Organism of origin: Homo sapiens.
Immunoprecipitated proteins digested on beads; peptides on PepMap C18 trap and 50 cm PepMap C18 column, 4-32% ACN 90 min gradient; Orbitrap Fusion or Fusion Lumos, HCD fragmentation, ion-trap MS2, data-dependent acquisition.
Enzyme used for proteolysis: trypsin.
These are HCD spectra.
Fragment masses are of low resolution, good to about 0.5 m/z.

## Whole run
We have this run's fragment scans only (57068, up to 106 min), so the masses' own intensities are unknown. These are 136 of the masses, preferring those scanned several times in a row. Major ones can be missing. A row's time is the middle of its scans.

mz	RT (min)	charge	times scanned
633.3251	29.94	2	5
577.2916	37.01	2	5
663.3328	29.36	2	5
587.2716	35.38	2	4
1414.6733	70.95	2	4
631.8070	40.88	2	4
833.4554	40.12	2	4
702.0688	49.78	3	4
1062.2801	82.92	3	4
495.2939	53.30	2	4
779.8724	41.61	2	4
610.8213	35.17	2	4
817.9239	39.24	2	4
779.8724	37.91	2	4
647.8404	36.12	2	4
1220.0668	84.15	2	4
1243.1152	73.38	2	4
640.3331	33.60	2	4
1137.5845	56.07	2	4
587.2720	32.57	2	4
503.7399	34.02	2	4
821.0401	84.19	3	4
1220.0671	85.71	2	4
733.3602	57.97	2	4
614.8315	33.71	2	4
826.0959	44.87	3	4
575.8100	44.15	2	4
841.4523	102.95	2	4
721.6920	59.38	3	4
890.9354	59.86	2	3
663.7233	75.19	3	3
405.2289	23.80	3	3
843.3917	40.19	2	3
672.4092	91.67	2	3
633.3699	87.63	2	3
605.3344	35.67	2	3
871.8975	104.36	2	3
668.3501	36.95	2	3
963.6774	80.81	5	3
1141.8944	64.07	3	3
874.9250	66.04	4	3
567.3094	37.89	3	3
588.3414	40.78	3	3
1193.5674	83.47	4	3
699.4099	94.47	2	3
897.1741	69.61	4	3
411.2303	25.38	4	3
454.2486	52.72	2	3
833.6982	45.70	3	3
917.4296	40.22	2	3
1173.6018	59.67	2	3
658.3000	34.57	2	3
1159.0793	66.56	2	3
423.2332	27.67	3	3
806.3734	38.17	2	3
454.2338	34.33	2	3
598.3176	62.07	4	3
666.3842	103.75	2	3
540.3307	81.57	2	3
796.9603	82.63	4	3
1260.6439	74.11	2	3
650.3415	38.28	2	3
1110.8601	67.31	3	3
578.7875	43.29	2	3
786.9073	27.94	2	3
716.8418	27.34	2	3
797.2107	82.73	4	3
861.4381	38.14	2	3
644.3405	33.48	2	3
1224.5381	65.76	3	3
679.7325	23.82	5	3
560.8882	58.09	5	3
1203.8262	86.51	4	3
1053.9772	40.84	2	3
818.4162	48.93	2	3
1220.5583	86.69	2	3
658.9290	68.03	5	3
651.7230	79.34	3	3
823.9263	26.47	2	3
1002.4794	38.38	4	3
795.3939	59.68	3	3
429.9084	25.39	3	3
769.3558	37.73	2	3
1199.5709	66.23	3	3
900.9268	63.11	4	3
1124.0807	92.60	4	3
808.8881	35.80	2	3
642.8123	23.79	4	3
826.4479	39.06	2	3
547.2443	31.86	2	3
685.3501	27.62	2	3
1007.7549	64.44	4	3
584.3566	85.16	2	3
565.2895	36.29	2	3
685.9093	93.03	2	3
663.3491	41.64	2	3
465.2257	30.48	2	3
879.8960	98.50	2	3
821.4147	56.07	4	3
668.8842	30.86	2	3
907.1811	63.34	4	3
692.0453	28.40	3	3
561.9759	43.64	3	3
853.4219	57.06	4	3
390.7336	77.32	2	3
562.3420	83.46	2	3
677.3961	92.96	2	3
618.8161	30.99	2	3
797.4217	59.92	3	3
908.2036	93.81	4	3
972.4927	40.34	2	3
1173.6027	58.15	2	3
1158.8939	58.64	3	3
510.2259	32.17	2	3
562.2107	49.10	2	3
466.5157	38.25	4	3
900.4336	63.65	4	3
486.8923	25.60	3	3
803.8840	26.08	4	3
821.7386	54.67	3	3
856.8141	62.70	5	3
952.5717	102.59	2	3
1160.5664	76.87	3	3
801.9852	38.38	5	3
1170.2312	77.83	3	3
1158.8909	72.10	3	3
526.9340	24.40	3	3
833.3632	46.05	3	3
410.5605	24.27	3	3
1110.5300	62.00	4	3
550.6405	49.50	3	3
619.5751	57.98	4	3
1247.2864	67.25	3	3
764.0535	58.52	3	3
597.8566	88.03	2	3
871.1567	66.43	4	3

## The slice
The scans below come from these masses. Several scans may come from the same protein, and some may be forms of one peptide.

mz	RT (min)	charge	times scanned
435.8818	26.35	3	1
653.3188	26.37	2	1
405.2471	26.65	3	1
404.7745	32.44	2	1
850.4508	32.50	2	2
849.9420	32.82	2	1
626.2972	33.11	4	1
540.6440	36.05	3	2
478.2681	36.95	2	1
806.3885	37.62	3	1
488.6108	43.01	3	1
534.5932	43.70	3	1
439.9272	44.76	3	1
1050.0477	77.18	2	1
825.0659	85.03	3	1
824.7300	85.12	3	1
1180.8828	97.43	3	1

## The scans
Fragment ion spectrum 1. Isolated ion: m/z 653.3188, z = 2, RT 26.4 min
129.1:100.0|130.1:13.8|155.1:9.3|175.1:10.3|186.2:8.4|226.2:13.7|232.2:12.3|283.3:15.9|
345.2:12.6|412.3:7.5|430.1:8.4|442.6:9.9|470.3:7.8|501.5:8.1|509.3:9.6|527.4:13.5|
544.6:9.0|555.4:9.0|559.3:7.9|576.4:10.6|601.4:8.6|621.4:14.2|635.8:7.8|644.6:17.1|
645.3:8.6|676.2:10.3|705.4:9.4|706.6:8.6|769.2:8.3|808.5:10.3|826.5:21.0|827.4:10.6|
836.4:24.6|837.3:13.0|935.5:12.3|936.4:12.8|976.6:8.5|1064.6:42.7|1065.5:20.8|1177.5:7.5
Peak annotations:
  175.1 y1
  470.3 b4
  559.3 y5-NH3
  576.4 y5
  601.4 b5
  644.6 p-H2O 2+
  705.4 y6
  826.5 b7-H2O
  836.4 y7
  837.3 y7 13C
  935.5 y8
  1064.6 y9
  1065.5 y9 13C
  1177.5 y10
Call: KIEVMENPSCR, probability 90%
Source protein: AT-rich interactive domain-containing protein 2 (ARID2, Q68CP9)

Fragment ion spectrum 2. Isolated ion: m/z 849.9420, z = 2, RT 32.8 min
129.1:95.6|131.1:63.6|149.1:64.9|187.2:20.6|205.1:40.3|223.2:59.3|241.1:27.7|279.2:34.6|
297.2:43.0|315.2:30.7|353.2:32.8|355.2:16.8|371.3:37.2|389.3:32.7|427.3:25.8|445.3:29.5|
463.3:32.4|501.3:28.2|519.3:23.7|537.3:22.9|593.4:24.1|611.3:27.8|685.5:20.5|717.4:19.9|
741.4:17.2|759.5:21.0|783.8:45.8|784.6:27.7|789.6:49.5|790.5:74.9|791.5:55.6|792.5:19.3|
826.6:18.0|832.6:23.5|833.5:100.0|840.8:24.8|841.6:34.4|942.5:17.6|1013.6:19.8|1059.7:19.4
Peak annotations:
  129.1 y1-H2O
  355.2 b3
  840.8 p-H2O 2+
  942.5 y8
  1013.6 y9
Call: KLIETTANMNSSYVK, probability 90%
Source protein: Transcriptional regulator ATRX (ATRX, P46100)

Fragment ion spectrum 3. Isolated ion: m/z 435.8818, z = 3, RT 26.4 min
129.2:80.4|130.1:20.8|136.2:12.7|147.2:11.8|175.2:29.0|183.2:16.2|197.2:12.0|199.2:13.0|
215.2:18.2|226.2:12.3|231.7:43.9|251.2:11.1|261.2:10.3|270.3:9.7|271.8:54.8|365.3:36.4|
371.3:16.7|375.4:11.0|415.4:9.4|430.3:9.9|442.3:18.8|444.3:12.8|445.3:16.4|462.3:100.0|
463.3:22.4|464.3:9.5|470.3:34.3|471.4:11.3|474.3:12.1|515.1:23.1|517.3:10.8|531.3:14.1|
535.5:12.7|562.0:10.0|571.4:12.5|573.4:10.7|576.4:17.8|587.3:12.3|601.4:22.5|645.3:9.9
Same neutral mass as scan 1, at another charge and at about the same time. The peaks in common include scan 1's b4, b5, y1 and y5.
Peak annotations:
  175.2 y1
  183.2 y3 2+
  231.7 y4 2+
  261.2 y2-NH3
  365.3 y3
  371.3 b3
  442.3 a4
  462.3 y4
  463.3 y4 13C
  470.3 b4
  576.4 y5
  601.4 b5
Call: KIEVMENPSCR, probability 90%
Source protein: AT-rich interactive domain-containing protein 2 (ARID2, Q68CP9)

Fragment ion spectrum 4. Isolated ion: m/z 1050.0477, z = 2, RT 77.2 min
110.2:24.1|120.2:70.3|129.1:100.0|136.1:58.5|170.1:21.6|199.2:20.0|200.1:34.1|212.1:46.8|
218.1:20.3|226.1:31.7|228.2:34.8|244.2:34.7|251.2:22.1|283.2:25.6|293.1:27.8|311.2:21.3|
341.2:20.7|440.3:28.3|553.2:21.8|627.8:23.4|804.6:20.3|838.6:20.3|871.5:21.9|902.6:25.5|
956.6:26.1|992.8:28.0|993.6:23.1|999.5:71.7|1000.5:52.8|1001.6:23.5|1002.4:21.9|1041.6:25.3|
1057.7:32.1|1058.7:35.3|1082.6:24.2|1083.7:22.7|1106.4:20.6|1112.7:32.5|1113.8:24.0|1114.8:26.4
Peak annotations: no assignments
Call: unidentified

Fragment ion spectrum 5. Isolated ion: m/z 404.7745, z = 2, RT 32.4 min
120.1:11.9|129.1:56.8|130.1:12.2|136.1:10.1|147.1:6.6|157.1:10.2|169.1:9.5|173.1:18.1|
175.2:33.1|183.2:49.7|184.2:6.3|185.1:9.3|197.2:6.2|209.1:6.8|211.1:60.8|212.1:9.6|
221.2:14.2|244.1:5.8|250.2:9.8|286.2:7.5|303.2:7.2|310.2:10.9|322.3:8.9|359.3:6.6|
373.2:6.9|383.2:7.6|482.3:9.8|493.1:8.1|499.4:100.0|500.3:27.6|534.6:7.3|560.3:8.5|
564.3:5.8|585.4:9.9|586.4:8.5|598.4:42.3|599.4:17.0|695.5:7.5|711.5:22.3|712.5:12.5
Peak annotations:
  129.1 y1-H2O
  147.1 y1
  183.2 a2
  211.1 b2
  250.2 y4 2+
  310.2 b3
  482.3 y4-NH3
  499.4 y4
  500.3 y4 13C
  598.4 y5
  599.4 y5 13C
  695.5 y6
Call: IPVPRVK, probability 95%
Source protein: Kalirin (KALRN, O60229)

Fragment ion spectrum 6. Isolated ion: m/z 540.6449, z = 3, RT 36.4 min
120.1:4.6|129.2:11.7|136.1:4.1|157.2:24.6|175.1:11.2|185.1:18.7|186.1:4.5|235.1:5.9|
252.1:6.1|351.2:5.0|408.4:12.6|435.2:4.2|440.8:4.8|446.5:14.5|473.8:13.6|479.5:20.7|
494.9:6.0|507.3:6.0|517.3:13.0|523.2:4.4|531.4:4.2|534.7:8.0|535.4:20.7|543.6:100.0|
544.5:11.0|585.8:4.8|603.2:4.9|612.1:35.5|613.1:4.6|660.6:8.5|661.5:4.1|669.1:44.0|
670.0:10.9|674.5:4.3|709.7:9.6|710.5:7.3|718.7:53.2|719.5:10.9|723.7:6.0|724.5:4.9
Peak annotations:
  157.2 a2 or y1-H2O
  175.1 y1
  185.1 b2
  408.4 y11 3+
  446.5 y12 3+
  479.5 y13 3+ or b10-NH3 2+
  494.9 y9 2+
  507.3 a5
  517.3 b5-H2O or y14 3+
  535.4 b5
  543.6 y10 2+
  612.1 y11 2+
  669.1 y12 2+
  718.7 y13 2+
  723.7 b14 2+
Call: AIVNHPSAALMALRR, probability 99%
Source protein: AT-rich interactive domain-containing protein 2 (ARID2, Q68CP9)

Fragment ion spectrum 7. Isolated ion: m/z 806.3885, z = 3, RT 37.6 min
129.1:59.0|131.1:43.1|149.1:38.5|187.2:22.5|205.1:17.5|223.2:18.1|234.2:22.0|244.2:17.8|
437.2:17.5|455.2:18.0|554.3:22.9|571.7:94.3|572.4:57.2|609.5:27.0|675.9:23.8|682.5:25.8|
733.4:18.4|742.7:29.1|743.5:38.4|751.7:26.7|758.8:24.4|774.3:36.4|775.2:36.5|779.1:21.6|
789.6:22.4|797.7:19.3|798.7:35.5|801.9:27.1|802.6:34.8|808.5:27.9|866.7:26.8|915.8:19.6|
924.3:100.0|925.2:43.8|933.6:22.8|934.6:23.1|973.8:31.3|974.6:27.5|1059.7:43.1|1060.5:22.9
Peak annotations:
  129.1 y1-H2O
  234.2 y2
  455.2 b6-NH3
  554.3 b7-NH3
  733.4 y6
  742.7 b16 2+ or y14-H2O 2+
  751.7 y14 2+
  801.9 y15 2+
  866.7 y16 2+
  924.3 y17 2+
  933.6 y8
  973.8 y18 2+
Call: GGGEGNVDETGNNPSVSLKLEESK, probability 90%
Source protein: Transcriptional regulator ATRX (ATRX, P46100)

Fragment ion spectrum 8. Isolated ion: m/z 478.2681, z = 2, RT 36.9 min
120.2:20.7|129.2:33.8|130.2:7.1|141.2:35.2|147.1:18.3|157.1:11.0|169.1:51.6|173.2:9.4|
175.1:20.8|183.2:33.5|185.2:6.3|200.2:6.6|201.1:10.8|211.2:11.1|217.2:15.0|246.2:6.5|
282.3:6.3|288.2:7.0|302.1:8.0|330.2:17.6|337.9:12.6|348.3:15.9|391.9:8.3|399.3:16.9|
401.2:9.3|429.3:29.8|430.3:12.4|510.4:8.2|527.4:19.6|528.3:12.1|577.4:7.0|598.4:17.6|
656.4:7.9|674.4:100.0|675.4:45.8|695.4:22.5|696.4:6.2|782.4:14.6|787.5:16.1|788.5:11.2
Peak annotations:
  129.2 y1-H2O
  141.2 a2
  147.1 y1
  169.1 b2
  246.2 y2
  282.3 b3
  337.9 y6 2+
  577.4 y5
  656.4 y6-H2O
  674.4 y6
  675.4 y6 13C
  787.5 y7
Call: APIPCEVVK, probability 90%
Source protein: AT-rich interactive domain-containing protein 2 (ARID2, Q68CP9)

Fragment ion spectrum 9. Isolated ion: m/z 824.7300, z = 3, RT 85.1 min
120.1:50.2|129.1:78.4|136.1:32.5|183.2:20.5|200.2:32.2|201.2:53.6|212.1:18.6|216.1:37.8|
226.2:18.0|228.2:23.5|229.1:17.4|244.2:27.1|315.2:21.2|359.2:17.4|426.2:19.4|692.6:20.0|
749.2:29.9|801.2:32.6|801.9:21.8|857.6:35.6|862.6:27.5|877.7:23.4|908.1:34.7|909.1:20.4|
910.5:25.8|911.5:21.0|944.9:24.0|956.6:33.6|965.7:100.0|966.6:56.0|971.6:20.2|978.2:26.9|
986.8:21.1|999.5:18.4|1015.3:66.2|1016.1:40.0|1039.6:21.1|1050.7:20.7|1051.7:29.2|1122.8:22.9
Peak annotations:
  201.2 a2
  426.2 b4-H2O
  801.2 y13 2+
  857.6 y14 2+
  908.1 y15 2+
  910.5 y7
  965.7 y16 2+
  1015.3 y17 2+
  1039.6 y8
  1122.8 y19 2+
Call: EVSQVDTICECLLEHEEQVLR, probability 90%
Source protein: Nuclear pore complex protein Nup133 (NUP133, Q8WUM0)

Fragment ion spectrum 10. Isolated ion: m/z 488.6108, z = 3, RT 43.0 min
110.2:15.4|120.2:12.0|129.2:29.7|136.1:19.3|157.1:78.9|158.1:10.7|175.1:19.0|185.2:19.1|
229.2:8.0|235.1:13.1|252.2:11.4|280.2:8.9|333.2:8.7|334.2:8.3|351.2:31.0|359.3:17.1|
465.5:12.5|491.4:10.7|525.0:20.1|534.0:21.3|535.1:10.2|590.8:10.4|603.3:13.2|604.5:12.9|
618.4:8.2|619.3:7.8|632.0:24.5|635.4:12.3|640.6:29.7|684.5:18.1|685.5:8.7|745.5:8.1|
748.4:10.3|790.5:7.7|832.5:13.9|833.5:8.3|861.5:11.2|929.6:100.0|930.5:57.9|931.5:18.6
Against scan 6, this peptide measures about 156.10 Da lighter. The peaks in common include that scan's b2 and y1. Shifted by that mass, divided by the ion's charge: that scan's y10 2+ to 465.5 (y9 2+ here), y11 2+ to 534.0 (y10 2+ here), y12 2+ to 590.8 (y11 2+ here), y13 2+ to 640.6 (y12 2+ here).
Peak annotations:
  110.2 immonium H
  157.1 a2 or y1-H2O
  175.1 y1
  185.2 b2
  351.2 b7-H2O 2+
  359.3 y3
  465.5 y9 2+
  525.0 y10-H2O 2+
  534.0 y10 2+
  590.8 y11 2+
  603.3 y5
  640.6 y12 2+
  745.5 y7
  790.5 b8
  832.5 y8
  833.5 y8 13C
  861.5 b9
  929.6 y9
  930.5 y9 13C
Call: AIVNHPSAALMALR, probability 99%
Source protein: AT-rich interactive domain-containing protein 2 (ARID2, Q68CP9)

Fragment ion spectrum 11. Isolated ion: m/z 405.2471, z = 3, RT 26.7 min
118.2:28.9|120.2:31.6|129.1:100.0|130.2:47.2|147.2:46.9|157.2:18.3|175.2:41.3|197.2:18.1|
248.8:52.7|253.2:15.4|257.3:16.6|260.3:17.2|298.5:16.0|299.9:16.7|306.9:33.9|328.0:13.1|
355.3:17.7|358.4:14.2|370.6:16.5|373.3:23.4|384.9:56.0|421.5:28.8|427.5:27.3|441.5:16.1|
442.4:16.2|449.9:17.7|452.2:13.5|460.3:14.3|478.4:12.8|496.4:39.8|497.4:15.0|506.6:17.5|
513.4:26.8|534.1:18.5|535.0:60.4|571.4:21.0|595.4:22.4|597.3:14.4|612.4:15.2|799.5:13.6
Peak annotations:
  129.1 y1-H2O
  147.2 y1
  257.3 a2 or b4 2+
  260.3 y2
  442.4 b7 2+
  460.3 y4
  496.4 b4-NH3
  497.4 b4-NH3 13C
  513.4 b4
Call: KRLDIQEALK, probability 60%; alternatively anything else, probability 40%

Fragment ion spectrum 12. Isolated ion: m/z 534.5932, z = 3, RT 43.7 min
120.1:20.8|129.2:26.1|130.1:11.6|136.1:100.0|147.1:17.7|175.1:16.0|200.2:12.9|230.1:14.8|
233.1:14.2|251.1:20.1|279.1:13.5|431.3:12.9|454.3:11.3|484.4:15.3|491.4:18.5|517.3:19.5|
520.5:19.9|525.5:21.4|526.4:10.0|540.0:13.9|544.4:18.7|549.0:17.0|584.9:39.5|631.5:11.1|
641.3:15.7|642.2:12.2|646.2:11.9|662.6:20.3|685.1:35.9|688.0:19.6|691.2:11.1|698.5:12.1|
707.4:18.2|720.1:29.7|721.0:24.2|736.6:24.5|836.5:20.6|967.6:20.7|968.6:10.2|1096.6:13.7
Peak annotations:
  136.1 immonium Y
  175.1 y1
  251.1 a2
  279.1 b2
  431.3 y3
  484.4 y7 2+
  544.4 y4
  549.0 y8 2+
  641.3 b10-H2O 2+
  662.6 y10 2+
  707.4 y5
  720.1 y11 2+
  836.5 y6
  967.6 y7
  968.6 y7 13C
  1096.6 y8
Call: YDNLEMEYLQKR, probability 99%
Source protein: Nuclear pore complex protein Nup133 (NUP133, Q8WUM0)

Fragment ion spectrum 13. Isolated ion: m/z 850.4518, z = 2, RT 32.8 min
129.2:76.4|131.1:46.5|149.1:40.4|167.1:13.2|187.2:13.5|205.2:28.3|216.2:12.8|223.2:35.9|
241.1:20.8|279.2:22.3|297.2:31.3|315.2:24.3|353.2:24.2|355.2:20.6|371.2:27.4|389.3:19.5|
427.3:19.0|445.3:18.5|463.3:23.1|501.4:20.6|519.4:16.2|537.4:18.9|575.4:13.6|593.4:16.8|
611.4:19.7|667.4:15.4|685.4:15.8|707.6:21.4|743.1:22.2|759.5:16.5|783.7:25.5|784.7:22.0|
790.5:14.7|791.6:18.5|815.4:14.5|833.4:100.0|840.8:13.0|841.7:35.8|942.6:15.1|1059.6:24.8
Peak annotations:
  129.2 y1-H2O
  355.2 b3
  840.8 p-H2O 2+
  942.6 y8
Call: KLIETTANMNSSYVK picked at isotope +1, probability 45%; alternatively anything else, probability 55%
Source protein: Transcriptional regulator ATRX (ATRX, P46100), if the peptide is right

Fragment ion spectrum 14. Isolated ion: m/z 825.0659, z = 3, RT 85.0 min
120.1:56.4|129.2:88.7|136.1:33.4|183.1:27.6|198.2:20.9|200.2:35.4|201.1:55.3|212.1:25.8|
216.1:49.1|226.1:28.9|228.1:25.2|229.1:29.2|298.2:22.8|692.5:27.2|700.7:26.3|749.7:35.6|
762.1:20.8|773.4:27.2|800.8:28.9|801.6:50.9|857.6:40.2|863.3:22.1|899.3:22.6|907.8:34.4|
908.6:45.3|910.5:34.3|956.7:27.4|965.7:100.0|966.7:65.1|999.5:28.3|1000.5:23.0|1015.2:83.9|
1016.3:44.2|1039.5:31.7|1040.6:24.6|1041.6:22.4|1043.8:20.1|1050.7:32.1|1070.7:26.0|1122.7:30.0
Peak annotations:
  201.1 a2
  229.1 b2
  298.2 b3-H2O
  749.7 y12 2+
  773.4 y6
  800.8 y13 2+
  857.6 y14 2+
  907.8 y15 2+
  910.5 y7
  956.7 y16-H2O 2+
  965.7 y16 2+
  1015.2 y17 2+
  1039.5 y8
  1040.6 y8 13C
  1043.8 b18 2+
  1122.7 y19 2+
Call: EVSQVDTICECLLEHEEQVLR picked at isotope +1, probability 90%
Source protein: Nuclear pore complex protein Nup133 (NUP133, Q8WUM0)

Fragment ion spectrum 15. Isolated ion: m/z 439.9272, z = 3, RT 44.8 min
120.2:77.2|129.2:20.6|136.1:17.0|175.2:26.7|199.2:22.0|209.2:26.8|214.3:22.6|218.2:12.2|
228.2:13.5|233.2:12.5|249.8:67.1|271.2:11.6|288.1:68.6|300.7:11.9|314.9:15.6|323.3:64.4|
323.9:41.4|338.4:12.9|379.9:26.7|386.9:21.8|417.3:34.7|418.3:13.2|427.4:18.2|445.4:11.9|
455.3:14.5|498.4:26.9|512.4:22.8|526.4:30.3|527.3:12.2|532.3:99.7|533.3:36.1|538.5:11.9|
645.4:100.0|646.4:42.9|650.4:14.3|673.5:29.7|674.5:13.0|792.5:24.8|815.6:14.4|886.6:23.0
Peak annotations:
  120.2 immonium F
  129.2 a1
  175.2 y1
  209.2 y3 2+
  228.2 b4 2+
  271.2 y2-NH3
  288.1 y2
  323.3 y5 2+
  417.3 y3
  418.3 y3 13C
  427.4 a4
  455.3 b4
  526.4 b5
  527.3 b5 13C
  532.3 y4
  533.3 y4 13C
  645.4 y5
  646.4 y5 13C
  673.5 b6
  674.5 b6 13C
  792.5 y6
Call: RKGLAFLDELR, probability 99%
Source protein: AT-rich interactive domain-containing protein 2 (ARID2, Q68CP9)

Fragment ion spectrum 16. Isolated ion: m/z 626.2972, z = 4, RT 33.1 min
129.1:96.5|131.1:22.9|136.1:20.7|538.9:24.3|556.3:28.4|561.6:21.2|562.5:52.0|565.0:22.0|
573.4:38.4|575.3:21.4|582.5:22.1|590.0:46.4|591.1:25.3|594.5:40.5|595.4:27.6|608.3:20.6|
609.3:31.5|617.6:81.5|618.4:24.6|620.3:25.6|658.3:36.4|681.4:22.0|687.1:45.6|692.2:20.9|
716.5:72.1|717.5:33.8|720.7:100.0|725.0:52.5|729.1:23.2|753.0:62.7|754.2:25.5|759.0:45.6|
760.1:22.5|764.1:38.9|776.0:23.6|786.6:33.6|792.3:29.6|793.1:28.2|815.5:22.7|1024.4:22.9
Peak annotations:
  129.1 b2
  562.5 y15 3+
  618.4 a7
  716.5 y7
  717.5 y7 13C
  720.7 y20 3+
  776.0 b15 2+
  792.3 y14 2+ or y22 3+
  815.5 y8
Call: GATNTSNGDTKENEMHVGSLLNGR, probability 90%
Source protein: AT-rich interactive domain-containing protein 2 (ARID2, Q68CP9)

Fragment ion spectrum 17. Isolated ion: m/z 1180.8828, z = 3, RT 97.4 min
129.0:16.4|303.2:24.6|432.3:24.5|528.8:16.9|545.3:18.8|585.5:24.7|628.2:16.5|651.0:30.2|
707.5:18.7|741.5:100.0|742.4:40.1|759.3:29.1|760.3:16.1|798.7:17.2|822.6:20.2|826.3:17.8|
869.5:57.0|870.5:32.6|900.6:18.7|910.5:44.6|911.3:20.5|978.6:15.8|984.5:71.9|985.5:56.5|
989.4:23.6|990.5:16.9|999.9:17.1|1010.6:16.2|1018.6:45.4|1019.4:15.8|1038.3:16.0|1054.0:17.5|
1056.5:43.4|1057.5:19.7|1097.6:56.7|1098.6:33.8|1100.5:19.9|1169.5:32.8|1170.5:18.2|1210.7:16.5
Peak annotations:
  303.2 y2
  432.3 y3
  528.8 b10 2+
  545.3 y4
  585.5 b11 2+
  651.0 b12 2+
  707.5 b13 2+
  741.5 y6
  742.4 y6 13C
  759.3 b7
  760.3 b7 13C
  869.5 y7
  870.5 y7 13C
  984.5 y8
  985.5 y8 13C
  999.9 y16 2+
  1056.5 b10
  1057.5 b10 13C
  1097.6 y9
  1098.6 y9 13C
  1169.5 b11
  1170.5 b11 13C
  1210.7 y10
Call: MPGQTEDPAELMLEN(+0.98)YDTMYLLDQPVLEQR, probability 45%; alternatively MPGQTEDPAELMLENYDTMYLLDQPVLEQR picked at isotope +1, probability 30%; alternatively anything else, probability 25%
Source protein: Ribosomal biogenesis protein LAS1L (LAS1L, Q9Y4W2), if the peptide is right

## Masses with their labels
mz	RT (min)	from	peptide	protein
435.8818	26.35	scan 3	KIEVMENPSCR	ARID2
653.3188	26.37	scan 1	KIEVMENPSCR	ARID2
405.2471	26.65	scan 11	KRLDIQEALK (uncertain)	-
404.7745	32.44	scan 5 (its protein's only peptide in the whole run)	IPVPRVK	KALRN (rests on one peptide)
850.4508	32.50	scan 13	KLIETTANMNSSYVK picked at isotope +1 (only a guess)	ATRX, if the peptide is right
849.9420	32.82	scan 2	KLIETTANMNSSYVK	ATRX
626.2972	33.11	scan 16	GATNTSNGDTKENEMHVGSLLNGR	ARID2
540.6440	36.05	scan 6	AIVNHPSAALMALRR	ARID2
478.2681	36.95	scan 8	APIPCEVVK	ARID2
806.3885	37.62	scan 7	GGGEGNVDETGNNPSVSLKLEESK	ATRX
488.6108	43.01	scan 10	AIVNHPSAALMALR	ARID2
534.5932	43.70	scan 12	YDNLEMEYLQKR	NUP133
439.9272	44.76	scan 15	RKGLAFLDELR	ARID2
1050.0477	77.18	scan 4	unknown	-
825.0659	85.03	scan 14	EVSQVDTICECLLEHEEQVLR picked at isotope +1	NUP133
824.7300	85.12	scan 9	EVSQVDTICECLLEHEEQVLR	NUP133
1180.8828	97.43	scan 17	MPGQTEDPAELMLEN(+0.98)YDTMYLLDQPVLEQR (only a guess)	LAS1L, if the peptide is right

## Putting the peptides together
- Scans 1, 3, 6, 8, 10, 15 and 16: 6 peptides of AT-rich interactive domain-containing protein 2 (ARID2, Q68CP9). These scans cover residues 14-24, 707-715, 1262-1272, 1274-1297 and 1732-1746 of its 1835 residues.
- Scans 2 and 7: 2 peptides of Transcriptional regulator ATRX (ATRX, P46100). These scans cover residues 358-372 and 1964-1987 of its 2492 residues. Scan 13 may belong here too.
- Scans 9, 12 and 14: 2 peptides of Nuclear pore complex protein Nup133 (NUP133, Q8WUM0). These scans cover residues 692-712 and 832-843 of its 1156 residues.